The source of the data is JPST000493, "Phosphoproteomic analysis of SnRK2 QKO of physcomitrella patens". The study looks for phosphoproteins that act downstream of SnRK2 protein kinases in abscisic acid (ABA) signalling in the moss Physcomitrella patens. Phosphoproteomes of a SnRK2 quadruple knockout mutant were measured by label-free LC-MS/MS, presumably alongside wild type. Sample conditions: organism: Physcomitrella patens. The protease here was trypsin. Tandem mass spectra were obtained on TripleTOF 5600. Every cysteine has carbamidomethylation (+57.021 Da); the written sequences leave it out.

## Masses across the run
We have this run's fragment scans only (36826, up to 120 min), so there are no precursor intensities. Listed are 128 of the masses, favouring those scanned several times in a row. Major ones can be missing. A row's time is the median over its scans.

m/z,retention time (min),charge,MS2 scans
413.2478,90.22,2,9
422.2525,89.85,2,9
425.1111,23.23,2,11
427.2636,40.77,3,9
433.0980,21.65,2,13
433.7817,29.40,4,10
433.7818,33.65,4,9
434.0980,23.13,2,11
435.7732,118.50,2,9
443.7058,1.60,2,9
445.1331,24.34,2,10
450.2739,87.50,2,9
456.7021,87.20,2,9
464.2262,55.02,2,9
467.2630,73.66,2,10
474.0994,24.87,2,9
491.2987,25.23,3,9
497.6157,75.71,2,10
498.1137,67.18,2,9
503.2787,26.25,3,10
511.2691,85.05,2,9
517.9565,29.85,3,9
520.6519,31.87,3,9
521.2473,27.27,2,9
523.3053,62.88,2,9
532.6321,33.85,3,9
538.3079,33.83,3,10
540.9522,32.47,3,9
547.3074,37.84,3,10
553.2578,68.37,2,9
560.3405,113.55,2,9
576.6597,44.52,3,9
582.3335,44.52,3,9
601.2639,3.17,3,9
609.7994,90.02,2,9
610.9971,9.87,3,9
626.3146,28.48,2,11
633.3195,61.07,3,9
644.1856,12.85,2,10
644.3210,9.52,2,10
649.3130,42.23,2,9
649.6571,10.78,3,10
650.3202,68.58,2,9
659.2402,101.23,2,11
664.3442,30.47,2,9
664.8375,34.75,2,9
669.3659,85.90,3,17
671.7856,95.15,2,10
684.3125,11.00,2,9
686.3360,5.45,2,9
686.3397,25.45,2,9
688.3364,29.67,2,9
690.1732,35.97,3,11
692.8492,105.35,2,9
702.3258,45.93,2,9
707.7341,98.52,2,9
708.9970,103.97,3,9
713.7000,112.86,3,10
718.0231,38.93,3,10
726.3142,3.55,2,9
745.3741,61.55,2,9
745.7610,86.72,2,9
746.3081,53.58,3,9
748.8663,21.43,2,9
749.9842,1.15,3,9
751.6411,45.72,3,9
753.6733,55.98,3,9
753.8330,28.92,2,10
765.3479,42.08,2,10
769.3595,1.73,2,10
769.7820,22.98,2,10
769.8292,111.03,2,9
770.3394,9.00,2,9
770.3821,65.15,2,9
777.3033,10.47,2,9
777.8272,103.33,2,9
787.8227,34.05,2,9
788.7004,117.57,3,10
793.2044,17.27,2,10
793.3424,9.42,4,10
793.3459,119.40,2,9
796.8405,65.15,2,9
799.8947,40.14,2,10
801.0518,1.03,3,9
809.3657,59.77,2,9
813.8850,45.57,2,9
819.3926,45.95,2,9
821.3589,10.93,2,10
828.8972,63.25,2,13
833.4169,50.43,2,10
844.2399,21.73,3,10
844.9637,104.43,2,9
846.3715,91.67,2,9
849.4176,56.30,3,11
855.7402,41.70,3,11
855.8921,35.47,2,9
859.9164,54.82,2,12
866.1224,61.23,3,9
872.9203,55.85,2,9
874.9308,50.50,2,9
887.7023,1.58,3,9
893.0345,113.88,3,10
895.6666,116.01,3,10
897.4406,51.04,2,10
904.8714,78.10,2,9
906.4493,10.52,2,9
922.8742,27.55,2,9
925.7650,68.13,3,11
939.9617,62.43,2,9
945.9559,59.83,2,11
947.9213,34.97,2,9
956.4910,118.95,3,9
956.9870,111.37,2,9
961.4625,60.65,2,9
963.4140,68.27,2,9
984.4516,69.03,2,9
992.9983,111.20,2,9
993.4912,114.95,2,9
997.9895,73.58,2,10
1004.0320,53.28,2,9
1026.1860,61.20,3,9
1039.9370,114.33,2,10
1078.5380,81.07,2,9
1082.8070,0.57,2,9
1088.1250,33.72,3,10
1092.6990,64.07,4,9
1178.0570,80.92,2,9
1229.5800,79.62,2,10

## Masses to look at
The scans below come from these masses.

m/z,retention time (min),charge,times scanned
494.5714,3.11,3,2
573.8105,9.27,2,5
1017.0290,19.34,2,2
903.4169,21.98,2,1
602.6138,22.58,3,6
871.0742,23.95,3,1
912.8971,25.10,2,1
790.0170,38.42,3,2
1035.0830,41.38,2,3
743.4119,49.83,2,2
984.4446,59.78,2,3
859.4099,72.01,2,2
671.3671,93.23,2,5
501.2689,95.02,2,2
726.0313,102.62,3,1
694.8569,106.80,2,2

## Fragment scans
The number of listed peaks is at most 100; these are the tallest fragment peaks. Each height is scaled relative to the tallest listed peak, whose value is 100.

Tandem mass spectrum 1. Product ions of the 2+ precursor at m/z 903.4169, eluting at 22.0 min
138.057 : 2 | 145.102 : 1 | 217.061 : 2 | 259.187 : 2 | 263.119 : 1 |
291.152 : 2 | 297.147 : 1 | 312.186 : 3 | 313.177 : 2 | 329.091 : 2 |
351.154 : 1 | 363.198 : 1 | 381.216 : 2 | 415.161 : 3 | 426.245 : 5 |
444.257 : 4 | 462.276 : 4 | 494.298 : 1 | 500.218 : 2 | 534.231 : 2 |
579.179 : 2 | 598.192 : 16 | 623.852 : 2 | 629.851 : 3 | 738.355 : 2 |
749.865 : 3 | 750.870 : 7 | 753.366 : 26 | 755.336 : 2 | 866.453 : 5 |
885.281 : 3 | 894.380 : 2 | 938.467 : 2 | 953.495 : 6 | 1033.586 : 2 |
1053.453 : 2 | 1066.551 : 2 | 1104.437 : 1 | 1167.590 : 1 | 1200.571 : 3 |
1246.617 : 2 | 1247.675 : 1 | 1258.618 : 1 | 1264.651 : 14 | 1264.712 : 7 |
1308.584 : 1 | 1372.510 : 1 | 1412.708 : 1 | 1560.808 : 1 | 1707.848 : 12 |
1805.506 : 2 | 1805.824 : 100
Peptide matches:
- LNS[+79.9663]M[+15.9949]PTLSIPSAGEHR | probable, 90%
Fragment ions: {"753.366": "y7", "1264.651": "y12", "953.495": "y9", "866.453": "y8", "1053.453": "b9", "1066.551": "y10", "1167.590": "y11", "1308.584": "b12"}

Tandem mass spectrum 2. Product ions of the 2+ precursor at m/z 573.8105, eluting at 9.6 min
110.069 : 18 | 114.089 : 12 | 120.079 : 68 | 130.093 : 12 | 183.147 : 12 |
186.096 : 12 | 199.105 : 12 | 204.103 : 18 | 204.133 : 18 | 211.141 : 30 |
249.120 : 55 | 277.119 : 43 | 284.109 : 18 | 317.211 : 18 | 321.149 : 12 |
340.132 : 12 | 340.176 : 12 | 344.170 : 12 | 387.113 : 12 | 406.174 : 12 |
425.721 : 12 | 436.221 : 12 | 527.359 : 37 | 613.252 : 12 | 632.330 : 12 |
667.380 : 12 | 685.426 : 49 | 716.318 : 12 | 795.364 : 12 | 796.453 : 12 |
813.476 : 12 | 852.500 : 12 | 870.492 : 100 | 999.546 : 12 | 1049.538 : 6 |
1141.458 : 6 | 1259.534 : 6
Peptide matches:
- FEGQGTPLLGK | secure, 99%
Fragment ions: {"870.492": "y9", "120.079": "imm F", "249.120": "a2", "685.426": "y7", "277.119": "b2", "527.359": "y5", "204.133": "y2", "796.453": "y8-NH3", "813.476": "y8", "852.500": "y9-H2O", "999.546": "y10"}

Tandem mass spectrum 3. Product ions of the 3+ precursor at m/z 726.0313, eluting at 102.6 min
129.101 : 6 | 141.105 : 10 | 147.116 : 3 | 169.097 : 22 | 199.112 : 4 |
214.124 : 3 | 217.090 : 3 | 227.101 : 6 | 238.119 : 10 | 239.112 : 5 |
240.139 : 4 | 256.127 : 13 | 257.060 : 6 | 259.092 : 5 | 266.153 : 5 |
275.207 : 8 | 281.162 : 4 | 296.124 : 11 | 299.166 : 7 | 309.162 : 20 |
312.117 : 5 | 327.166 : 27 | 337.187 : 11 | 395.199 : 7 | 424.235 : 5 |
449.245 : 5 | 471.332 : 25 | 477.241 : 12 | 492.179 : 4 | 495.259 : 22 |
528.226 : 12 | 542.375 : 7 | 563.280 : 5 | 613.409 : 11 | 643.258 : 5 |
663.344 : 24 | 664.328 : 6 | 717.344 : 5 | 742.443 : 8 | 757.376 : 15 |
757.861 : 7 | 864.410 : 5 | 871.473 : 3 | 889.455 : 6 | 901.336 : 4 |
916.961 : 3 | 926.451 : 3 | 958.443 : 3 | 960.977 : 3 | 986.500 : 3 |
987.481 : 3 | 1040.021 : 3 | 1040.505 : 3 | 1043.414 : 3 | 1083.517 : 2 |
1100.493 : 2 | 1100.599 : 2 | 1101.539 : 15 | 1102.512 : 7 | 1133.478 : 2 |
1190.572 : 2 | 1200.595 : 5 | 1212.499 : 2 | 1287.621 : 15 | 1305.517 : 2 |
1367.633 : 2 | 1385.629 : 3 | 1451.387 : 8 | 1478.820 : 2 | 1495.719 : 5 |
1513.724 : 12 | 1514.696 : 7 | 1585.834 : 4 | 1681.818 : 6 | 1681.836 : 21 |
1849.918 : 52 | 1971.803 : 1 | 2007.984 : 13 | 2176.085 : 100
Peptide matches:
- PASAPAPAPESVDDEEAAPVKK | secure, 99%
Fragment ions: {"2176.085": "precursor", "1849.918": "y18", "327.166": "b4", "471.332": "y4", "663.344": "b8", "169.097": "b2", "495.259": "b6", "1681.836": "y16", "757.376": "y14^2", "1101.539": "y10", "1287.621": "y12", "256.127": "b3", "2007.984": "y20", "1513.724": "y14", "477.241": "b6-H2O", "528.226": "int(PESVD)", "613.409": "y6", "337.187": "int(APAP)", "238.119": "b3-H2O", "742.443": "y7", "275.207": "y2", "542.375": "y5", "129.101": "y1-H2O", "227.101": "int(PE)", "889.455": "b10", "643.258": "int(PESVDD)", "1200.595": "y11", "563.280": "int(PAPAPE)", "1495.719": "y14-H2O", "259.092": "int(EE)", "871.473": "y8", "986.500": "y9", "1040.021": "y21^2", "916.961": "y18-NH3^2", "960.977": "y19^2", "1083.517": "y10-H2O", "1190.572": "b13"}

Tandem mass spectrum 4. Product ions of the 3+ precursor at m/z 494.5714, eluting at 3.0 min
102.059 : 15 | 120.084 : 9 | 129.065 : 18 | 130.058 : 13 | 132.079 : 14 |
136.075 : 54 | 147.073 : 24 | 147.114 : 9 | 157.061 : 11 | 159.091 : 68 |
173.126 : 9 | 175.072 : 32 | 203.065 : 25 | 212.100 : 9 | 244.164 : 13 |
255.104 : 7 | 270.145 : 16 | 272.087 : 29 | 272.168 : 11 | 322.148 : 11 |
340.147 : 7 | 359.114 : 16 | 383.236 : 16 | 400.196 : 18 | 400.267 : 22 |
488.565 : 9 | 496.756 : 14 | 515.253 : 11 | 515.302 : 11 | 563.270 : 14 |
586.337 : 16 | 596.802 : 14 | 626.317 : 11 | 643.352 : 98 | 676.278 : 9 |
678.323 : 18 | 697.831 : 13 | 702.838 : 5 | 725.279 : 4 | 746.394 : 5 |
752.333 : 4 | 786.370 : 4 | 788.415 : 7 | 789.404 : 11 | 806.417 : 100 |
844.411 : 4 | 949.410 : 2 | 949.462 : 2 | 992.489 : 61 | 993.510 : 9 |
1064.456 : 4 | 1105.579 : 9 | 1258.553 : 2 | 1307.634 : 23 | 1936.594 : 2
Peptide matches:
- SSDSIWYGADRPK | secure, 99%
Fragment ions: {"806.417": "y7", "643.352": "y6", "159.091": "imm W", "992.489": "y8", "136.075": "imm Y", "175.072": "b2", "272.087": "b3-H2O", "203.065": "int(SD)", "1307.634": "y11", "400.267": "y3", "129.065": "int(GA)", "400.196": "int(GADR)", "586.337": "y5", "359.114": "b4-H2O", "383.236": "y3-NH3", "496.756": "y8^2", "596.802": "y10^2", "244.164": "y2", "697.831": "y12^2", "157.061": "b2-H2O", "515.302": "y4", "626.317": "y6-NH3", "789.404": "y7-NH3", "488.565": "precursor-H2O^3", "1105.579": "y9", "147.114": "y1", "788.415": "y7-H2O", "949.410": "b9-H2O"}

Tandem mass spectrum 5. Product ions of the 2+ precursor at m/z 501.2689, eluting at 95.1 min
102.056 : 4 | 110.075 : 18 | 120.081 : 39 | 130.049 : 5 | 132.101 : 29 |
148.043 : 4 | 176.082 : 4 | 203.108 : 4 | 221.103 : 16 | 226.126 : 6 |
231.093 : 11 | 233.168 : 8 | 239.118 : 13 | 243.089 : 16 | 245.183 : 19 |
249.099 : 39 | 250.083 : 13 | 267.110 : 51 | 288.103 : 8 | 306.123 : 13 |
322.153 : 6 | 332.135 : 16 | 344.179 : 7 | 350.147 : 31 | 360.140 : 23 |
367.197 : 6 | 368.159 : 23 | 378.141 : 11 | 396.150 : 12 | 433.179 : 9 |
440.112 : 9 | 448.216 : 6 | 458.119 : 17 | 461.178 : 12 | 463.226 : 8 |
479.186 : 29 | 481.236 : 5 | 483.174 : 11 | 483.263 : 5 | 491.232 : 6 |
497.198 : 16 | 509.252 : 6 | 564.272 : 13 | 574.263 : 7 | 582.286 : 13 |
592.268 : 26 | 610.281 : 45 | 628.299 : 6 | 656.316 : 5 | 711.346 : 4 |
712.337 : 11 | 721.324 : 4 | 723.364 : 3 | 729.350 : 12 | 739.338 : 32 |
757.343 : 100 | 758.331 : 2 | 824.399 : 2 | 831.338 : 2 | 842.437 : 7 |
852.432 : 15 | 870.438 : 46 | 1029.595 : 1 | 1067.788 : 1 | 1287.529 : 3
Peptide matches:
- EHTELFLL | secure, 99%
Fragment ions: {"757.343": "b6", "267.110": "b2", "870.438": "b7", "610.281": "b5", "249.099": "b4^2", "120.081": "imm F", "739.338": "b6-H2O", "350.147": "b3-H2O", "132.101": "y1", "479.186": "b4-H2O", "592.268": "b5-H2O", "368.159": "b3", "245.183": "y2", "497.198": "b4", "852.432": "b7-H2O", "239.118": "a2", "582.286": "a5", "729.350": "a6", "842.437": "a7", "344.179": "int(TEL)", "481.236": "int(HTEL)", "102.056": "a1"}

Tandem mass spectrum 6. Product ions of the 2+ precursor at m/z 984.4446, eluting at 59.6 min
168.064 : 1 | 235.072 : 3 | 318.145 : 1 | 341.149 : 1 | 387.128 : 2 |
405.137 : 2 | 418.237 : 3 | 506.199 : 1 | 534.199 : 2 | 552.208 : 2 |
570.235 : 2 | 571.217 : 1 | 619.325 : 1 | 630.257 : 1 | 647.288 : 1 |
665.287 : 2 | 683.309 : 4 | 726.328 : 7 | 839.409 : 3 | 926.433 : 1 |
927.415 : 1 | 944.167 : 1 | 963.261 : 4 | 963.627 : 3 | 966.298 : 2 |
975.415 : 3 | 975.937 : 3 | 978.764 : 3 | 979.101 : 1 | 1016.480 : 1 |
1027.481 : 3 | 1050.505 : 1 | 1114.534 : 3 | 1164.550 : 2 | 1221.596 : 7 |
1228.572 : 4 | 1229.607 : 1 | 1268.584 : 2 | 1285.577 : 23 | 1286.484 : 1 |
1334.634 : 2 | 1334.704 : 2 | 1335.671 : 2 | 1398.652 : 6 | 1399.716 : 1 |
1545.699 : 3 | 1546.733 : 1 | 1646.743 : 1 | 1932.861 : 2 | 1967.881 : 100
Peptide matches:
- M[+15.9949]SSTFIGNSTSIQEM[+15.9949]FR | secure, 99%
Fragment ions: {"1967.881": "precursor", "1285.577": "y11", "726.328": "y5", "1398.652": "y12", "1228.572": "y10", "683.309": "b6", "1027.481": "y8", "839.409": "y6", "975.937": "precursor-NH3^2", "235.072": "b2", "1114.534": "y9", "552.208": "b5-H2O", "405.137": "b4-H2O", "665.287": "b6-H2O", "926.433": "y7"}

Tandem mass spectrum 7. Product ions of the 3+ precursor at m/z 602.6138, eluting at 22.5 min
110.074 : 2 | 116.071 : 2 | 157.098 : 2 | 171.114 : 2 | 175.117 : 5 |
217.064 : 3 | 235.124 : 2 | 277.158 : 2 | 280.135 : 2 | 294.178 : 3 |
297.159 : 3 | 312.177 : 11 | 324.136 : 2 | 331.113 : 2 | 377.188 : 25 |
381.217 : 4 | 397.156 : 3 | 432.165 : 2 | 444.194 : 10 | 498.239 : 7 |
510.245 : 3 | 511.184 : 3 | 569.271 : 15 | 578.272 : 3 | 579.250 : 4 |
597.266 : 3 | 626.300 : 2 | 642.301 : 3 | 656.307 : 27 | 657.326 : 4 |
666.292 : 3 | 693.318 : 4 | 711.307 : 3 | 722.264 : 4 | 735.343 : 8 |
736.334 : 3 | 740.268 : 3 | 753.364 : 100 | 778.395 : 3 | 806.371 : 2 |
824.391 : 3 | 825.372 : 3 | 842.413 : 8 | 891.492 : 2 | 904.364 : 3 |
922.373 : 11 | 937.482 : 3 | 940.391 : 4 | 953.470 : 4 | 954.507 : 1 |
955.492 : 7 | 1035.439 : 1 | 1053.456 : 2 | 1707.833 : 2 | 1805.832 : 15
Peptide matches:
- LNS[+79.9663]M[+15.9949]PTLSIPSAGEHR | probable, 95%
Fragment ions: {"753.364": "y7", "656.307": "y6", "377.188": "y7^2", "569.271": "y5", "312.177": "y2", "922.373": "b8-H2O", "444.194": "b4-H3PO4", "842.413": "b8-H3PO4", "735.343": "y7-H2O", "955.492": "b9-H3PO4", "498.239": "y4", "175.117": "y1", "940.391": "b8", "579.250": "int(PSAGEH)", "953.470": "y9", "722.264": "b6-H2O", "642.301": "b6-H3PO4", "736.334": "y7-NH3", "297.159": "b3-H3PO4", "740.268": "b6", "1053.456": "b9", "1035.439": "b9-H2O"}

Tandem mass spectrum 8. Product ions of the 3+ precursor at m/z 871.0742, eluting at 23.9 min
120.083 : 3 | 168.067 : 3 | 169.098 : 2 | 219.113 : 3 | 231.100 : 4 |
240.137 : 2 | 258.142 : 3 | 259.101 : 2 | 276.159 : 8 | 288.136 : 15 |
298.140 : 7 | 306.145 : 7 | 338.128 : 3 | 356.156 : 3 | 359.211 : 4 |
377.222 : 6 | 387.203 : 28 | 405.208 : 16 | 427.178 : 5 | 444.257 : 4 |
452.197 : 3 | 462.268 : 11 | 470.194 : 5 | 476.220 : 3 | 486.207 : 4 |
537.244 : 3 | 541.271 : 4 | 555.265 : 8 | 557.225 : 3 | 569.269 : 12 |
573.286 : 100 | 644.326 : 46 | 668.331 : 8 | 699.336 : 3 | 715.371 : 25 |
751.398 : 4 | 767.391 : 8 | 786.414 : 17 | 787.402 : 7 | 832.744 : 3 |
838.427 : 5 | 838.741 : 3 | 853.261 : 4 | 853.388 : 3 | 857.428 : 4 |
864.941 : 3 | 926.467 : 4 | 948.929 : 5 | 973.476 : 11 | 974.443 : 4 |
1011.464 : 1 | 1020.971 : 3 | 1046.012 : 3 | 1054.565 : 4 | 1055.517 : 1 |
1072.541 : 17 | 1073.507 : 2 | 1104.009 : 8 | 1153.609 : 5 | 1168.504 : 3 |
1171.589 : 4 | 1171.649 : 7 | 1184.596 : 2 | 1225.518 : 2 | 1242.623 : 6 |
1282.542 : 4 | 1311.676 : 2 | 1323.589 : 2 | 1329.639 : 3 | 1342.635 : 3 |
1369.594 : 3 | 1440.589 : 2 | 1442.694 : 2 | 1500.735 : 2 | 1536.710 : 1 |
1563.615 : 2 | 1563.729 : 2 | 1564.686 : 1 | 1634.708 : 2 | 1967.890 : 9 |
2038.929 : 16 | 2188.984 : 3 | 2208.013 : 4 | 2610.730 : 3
Peptide matches:
- FASVPSGGGGGVVVASGGGSS[+79.9663]AAAAPAEEK | uncertain, 55%
- FASVPSGGGGGVVVASGGGS[+79.9663]SAAAAPAEEK | uncertain, 45%
Localization is not certain.
Fragment ions, taking the likeliest candidate: {"573.286": "y5", "644.326": "y6", "387.203": "b4-H2O", "715.371": "y7", "1072.541": "b13", "786.414": "y8", "405.208": "b4", "2038.929": "b25", "288.136": "b3-H2O", "973.476": "b12", "1967.890": "b24", "1104.009": "y26^2", "276.159": "y2", "298.140": "int(PAE)", "306.145": "b3", "377.222": "a4", "838.427": "precursor-H3PO4^3", "1153.609": "b14-H2O", "1282.542": "y14", "857.428": "y9", "926.467": "y10-H3PO4", "974.443": "y23-H2O^2", "1171.589": "b14", "219.113": "b2", "1342.635": "y16-H3PO4", "120.083": "imm F", "258.142": "y2-H2O", "356.156": "int(PSGGG)", "1168.504": "y12", "2188.984": "b27-H2O", "1311.676": "b16-H2O", "169.098": "int(AP)", "1225.518": "y13", "1440.589": "y16", "1500.735": "b19"}

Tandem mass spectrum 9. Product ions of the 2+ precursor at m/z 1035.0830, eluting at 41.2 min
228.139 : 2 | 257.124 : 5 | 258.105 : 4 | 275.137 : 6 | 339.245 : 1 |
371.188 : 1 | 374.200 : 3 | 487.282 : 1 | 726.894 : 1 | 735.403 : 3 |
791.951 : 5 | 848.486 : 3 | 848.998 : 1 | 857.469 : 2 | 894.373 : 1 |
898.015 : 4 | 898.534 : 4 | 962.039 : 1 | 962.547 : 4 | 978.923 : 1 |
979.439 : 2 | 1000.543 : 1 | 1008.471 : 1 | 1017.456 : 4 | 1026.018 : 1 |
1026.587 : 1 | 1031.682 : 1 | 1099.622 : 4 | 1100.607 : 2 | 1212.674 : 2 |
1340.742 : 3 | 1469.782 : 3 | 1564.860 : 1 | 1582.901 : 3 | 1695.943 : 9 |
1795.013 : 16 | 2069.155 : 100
Peptide matches:
- KPIPSIYSNVIQELLVQQ | secure, 99%
Fragment ions: {"2069.155": "precursor", "1795.013": "b16", "1695.943": "b15", "275.137": "y2", "257.124": "y2-H2O", "791.951": "b14^2", "258.105": "y2-NH3", "898.015": "b16^2", "1099.622": "b10", "1582.901": "b14", "374.200": "y3", "735.403": "b13^2", "1469.782": "b13", "848.486": "b15^2", "1340.742": "b12", "857.469": "y7", "726.894": "b13-NH3^2", "487.282": "y4", "1026.587": "precursor-NH3^2", "962.039": "b17^2", "339.245": "b3", "371.188": "int(IQE)", "1000.543": "b9", "1564.860": "b14-H2O"}

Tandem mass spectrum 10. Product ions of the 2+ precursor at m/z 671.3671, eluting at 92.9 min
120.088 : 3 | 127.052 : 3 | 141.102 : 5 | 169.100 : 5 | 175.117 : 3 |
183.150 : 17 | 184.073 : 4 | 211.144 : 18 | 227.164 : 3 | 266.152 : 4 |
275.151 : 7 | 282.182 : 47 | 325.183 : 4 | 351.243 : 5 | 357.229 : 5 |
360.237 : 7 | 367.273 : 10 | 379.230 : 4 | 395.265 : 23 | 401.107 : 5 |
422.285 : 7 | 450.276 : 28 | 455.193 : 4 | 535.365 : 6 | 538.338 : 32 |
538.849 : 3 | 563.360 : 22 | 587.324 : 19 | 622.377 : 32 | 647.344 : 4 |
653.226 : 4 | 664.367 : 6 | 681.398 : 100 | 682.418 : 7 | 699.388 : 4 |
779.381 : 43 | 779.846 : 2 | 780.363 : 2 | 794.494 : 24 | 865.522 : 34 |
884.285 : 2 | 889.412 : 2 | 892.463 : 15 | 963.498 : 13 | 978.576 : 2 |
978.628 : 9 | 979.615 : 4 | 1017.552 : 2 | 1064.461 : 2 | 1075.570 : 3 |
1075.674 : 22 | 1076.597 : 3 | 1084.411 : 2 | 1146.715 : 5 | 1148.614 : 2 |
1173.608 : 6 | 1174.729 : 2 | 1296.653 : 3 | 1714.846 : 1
Peptide matches: unknown

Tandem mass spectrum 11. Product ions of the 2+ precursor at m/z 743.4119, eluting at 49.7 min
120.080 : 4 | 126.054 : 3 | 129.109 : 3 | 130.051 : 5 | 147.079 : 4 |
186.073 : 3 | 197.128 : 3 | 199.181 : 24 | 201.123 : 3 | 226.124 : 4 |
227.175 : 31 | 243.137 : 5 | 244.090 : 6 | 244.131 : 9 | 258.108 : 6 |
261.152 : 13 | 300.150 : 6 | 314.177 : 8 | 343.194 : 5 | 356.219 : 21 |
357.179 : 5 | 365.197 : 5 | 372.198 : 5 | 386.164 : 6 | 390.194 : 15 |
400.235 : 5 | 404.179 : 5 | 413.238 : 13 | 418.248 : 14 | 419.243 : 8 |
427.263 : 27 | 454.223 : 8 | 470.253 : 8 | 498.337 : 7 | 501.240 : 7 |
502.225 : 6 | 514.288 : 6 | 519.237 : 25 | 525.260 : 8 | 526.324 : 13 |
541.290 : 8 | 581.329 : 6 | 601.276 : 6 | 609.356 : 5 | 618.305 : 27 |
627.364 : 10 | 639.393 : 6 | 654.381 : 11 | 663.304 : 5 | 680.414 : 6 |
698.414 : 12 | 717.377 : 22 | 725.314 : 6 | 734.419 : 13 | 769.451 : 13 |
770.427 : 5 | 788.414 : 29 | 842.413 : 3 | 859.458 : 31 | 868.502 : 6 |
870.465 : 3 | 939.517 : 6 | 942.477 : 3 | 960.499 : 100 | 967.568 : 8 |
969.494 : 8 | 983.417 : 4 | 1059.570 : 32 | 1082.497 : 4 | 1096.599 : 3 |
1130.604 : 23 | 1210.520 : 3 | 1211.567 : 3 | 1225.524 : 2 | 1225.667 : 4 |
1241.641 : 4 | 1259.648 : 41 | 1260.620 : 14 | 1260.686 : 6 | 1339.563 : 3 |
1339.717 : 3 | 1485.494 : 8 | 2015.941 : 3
Peptide matches:
- LIEAVTAAVVEENK | secure, 99%
Fragment ions: {"960.499": "y9", "1259.648": "y12", "1059.570": "y10", "859.458": "y8", "227.175": "b2", "788.414": "y7", "427.263": "b4", "618.305": "y5", "519.237": "y4", "199.181": "a2", "1130.604": "y11", "717.377": "y6", "356.219": "b3", "390.194": "y3", "526.324": "b5", "413.238": "int(IEAV)", "261.152": "y2", "769.451": "b8", "734.419": "precursor-H2O^2", "698.414": "b7", "627.364": "b6", "244.131": "y2-NH3", "967.568": "b10", "868.502": "b9", "601.276": "y5-NH3", "609.356": "b6-H2O", "1225.667": "b12", "1241.641": "y12-H2O", "201.123": "int(VT)", "842.413": "y8-NH3", "942.477": "y9-H2O", "1339.717": "b13"}

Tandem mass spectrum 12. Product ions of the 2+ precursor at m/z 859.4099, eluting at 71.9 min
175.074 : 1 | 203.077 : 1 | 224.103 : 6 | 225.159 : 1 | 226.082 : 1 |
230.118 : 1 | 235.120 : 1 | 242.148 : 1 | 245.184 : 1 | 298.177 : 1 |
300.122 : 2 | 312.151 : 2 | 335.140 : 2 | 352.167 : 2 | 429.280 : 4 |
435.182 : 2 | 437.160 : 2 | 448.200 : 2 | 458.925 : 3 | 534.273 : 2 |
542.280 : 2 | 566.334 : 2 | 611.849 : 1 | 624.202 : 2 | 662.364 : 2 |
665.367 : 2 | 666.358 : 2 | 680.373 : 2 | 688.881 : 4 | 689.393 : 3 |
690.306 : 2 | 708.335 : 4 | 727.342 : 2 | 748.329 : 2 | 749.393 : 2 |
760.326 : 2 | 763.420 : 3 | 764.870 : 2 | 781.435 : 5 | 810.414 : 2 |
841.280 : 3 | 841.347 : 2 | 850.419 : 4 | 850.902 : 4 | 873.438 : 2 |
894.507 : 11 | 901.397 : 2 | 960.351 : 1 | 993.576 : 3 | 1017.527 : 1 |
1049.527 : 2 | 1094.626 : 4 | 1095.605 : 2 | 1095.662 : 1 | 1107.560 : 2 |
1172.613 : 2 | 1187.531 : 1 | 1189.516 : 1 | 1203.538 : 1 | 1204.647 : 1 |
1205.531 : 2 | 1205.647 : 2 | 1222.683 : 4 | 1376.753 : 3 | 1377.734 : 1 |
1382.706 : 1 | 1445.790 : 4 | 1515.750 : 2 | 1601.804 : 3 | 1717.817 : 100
Peptide matches:
- SSS[+79.9663]PGQTVLTNHPSLL | probable, 90%
Fragment ions: {"1717.817": "precursor", "894.507": "y8", "781.435": "y7", "850.902": "precursor-NH3^2", "850.419": "precursor-H2O^2", "1445.790": "y14-H3PO4", "688.881": "y13^2", "1222.683": "y11", "1094.626": "y10", "1376.753": "y13", "993.576": "y9", "763.420": "y7-H2O", "1205.647": "y11-NH3", "662.364": "y6-H2O", "566.334": "y5", "810.414": "precursor-H3PO4^2", "624.202": "b6", "680.373": "y6", "611.849": "y11^2", "298.177": "int(PSL)", "175.074": "b2", "245.184": "y2", "1204.647": "y11-H2O"}

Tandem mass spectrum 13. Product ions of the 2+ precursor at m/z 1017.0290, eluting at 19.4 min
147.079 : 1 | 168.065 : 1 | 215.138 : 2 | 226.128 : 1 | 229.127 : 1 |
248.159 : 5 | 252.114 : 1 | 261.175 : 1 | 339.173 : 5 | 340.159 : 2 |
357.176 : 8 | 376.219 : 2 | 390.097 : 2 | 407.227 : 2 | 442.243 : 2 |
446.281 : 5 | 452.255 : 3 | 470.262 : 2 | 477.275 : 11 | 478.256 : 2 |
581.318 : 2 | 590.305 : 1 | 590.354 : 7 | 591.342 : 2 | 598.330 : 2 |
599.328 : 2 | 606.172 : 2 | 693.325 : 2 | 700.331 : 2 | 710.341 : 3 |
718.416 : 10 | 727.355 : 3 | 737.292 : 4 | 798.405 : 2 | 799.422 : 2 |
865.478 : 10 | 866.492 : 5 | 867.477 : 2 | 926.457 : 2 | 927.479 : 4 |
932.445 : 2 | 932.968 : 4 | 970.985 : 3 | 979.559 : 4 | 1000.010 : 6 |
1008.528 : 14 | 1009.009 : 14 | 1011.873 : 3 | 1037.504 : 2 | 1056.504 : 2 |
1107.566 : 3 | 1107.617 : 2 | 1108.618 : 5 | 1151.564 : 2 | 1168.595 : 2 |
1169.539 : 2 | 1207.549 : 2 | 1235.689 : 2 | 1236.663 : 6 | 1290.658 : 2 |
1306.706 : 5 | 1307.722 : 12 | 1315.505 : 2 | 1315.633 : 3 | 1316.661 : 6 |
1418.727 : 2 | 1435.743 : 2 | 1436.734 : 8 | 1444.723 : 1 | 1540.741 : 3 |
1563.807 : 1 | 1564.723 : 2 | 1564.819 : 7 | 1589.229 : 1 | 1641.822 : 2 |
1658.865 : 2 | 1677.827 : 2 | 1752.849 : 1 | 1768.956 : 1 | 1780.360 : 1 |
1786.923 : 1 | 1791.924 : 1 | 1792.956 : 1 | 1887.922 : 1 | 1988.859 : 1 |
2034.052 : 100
Peptide matches:
- EINLQEAQEIFQLTQTK | secure, 99%
Fragment ions: {"1008.528": "precursor-NH3^2", "477.275": "y4", "718.416": "y6", "865.478": "y7", "357.176": "b3", "590.354": "y5", "1306.706": "y11", "248.159": "y2", "452.255": "b4-H2O", "710.341": "b6-NH3", "1315.633": "b11", "727.355": "b6", "1435.743": "y12", "376.219": "y3", "1107.617": "y9", "215.138": "a2", "798.405": "b7", "926.457": "b8", "1168.595": "b10", "470.262": "b4", "598.330": "b5", "1037.504": "b9-H2O", "1151.564": "b10-NH3", "1418.727": "y12-NH3", "1658.865": "y14-H2O", "1563.807": "y13"}

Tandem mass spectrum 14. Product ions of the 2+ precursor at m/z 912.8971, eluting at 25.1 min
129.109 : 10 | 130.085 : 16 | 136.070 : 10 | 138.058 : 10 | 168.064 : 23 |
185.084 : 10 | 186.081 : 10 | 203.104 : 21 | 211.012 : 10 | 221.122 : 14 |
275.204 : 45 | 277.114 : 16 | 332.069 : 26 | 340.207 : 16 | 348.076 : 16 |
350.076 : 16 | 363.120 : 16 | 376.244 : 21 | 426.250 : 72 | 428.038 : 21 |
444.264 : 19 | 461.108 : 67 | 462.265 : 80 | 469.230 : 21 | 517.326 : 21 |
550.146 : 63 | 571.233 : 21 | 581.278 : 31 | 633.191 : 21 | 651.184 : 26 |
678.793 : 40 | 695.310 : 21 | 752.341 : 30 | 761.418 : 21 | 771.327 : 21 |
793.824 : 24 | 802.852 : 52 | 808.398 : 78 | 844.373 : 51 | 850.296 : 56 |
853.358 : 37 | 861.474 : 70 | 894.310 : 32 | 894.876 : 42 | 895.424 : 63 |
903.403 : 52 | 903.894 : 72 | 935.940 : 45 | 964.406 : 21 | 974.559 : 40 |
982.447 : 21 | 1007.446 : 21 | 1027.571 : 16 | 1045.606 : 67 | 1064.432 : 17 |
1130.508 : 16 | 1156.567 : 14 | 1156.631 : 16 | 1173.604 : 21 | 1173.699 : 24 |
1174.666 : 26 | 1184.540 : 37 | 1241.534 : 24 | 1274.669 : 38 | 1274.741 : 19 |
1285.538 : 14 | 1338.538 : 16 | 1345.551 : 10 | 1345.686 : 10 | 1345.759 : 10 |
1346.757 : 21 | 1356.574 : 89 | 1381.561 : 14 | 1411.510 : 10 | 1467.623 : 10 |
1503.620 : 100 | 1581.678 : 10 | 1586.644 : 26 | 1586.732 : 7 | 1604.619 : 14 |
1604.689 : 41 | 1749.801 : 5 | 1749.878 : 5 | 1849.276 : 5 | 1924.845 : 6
Peptide matches:
- DGASLHNLSSSDGDFTTT | secure, 99%
Fragment ions: {"1503.620": "b15", "1356.574": "b14", "808.398": "b8", "903.894": "precursor-H2O^2", "895.424": "b9", "802.852": "b16^2", "844.373": "b17-H2O^2", "1604.689": "b16", "678.793": "b14^2", "853.358": "b17^2", "1184.540": "b12", "581.278": "b6", "1586.644": "b16-H2O", "793.824": "b16-H2O^2", "1241.534": "b13", "203.104": "y2-H2O", "469.230": "y4", "695.310": "b7", "982.447": "b10", "1338.538": "b14-H2O", "1381.561": "y13", "1581.678": "y15"}

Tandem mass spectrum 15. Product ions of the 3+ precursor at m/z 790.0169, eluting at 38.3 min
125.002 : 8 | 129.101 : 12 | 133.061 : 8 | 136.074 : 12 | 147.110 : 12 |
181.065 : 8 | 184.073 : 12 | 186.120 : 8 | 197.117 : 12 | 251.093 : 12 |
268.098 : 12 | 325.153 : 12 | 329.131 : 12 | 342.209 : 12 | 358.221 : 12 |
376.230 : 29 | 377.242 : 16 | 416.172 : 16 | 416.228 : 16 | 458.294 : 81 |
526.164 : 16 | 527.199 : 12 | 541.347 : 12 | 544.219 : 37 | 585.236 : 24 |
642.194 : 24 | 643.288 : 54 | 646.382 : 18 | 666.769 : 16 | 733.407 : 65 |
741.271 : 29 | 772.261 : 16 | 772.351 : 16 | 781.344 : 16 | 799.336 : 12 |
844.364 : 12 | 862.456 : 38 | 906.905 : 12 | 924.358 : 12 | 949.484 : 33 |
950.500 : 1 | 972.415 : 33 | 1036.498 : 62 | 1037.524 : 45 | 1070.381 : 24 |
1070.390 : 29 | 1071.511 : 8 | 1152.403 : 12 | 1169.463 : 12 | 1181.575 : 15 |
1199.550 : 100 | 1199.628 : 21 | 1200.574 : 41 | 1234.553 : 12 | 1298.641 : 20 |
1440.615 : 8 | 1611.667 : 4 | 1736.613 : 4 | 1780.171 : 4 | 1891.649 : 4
Peptide matches:
- S[+79.9663]QSMGAVSNQVYSSESSTPTLK | probable, 90%
- SQS[+79.9663]MGAVSNQVYSSESSTPTLK | outside chance, 10%
Localization is not certain.
Fragment ions, taking the likeliest candidate: {"458.294": "y4", "733.407": "y7", "1036.498": "y10", "643.288": "b7-H3PO4", "862.456": "y8", "544.219": "b6-H3PO4", "949.484": "y9", "972.415": "b10-H3PO4", "741.271": "b7", "1070.390": "b10", "642.194": "b6", "1298.641": "y12", "646.382": "y6", "1181.575": "y11-H2O", "129.101": "y1-H2O", "136.074": "imm Y", "147.110": "y1", "844.364": "b9-H3PO4", "1169.463": "b11", "1234.553": "b12-H3PO4"}

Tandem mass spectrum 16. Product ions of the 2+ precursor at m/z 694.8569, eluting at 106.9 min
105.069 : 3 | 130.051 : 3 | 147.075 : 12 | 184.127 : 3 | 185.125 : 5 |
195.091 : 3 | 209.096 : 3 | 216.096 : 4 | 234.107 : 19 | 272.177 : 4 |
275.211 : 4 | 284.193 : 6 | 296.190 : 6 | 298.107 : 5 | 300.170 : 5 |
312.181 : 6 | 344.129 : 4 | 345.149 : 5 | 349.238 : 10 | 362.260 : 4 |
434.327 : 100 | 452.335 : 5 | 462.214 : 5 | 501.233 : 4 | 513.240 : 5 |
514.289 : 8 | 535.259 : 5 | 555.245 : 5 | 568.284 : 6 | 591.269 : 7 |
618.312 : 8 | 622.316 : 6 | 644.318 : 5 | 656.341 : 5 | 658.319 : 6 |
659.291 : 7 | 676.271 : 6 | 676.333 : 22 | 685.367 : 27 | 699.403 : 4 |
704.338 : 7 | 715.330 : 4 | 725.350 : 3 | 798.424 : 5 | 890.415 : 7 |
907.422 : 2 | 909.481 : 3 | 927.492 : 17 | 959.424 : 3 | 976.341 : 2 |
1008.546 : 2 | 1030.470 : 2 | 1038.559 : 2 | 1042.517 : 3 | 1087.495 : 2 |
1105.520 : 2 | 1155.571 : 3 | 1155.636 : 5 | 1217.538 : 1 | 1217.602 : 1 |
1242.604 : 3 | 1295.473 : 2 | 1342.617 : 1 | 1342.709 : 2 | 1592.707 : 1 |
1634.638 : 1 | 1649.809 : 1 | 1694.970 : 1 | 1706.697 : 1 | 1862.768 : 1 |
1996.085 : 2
Peptide matches:
- ALVSQWLEVESQ | secure, 99%
Fragment ions: {"685.367": "b6", "234.107": "y2", "927.492": "b8", "147.075": "y1", "591.269": "y5", "704.338": "y6", "890.415": "y7", "284.193": "b3", "462.214": "y4", "185.125": "b2", "216.096": "y2-H2O", "1155.571": "b10", "130.051": "y1-NH3", "909.481": "b8-H2O", "1242.604": "b11", "1008.546": "b9-H2O", "1087.495": "y9-H2O", "1105.520": "y9"}

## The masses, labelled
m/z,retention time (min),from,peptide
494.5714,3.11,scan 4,SSDSIWYGADRPK
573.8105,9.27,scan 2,FEGQGTPLLGK
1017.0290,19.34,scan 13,EINLQEAQEIFQLTQTK
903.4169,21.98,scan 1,LNS[+79.9663]M[+15.9949]PTLSIPSAGEHR
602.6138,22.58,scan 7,LNS[+79.9663]M[+15.9949]PTLSIPSAGEHR
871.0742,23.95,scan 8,FASVPSGGGGGVVVASGGGSS[+79.9663]AAAAPAEEK (site uncertain)
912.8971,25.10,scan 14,DGASLHNLSSSDGDFTTT
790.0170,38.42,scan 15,S[+79.9663]QSMGAVSNQVYSSESSTPTLK (site uncertain)
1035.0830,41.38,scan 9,KPIPSIYSNVIQELLVQQ
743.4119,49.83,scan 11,LIEAVTAAVVEENK
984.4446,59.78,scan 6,M[+15.9949]SSTFIGNSTSIQEM[+15.9949]FR
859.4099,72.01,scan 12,SSS[+79.9663]PGQTVLTNHPSLL
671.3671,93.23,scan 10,unassigned
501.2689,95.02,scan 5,EHTELFLL
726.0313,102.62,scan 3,PASAPAPAPESVDDEEAAPVKK
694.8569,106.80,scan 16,ALVSQWLEVESQ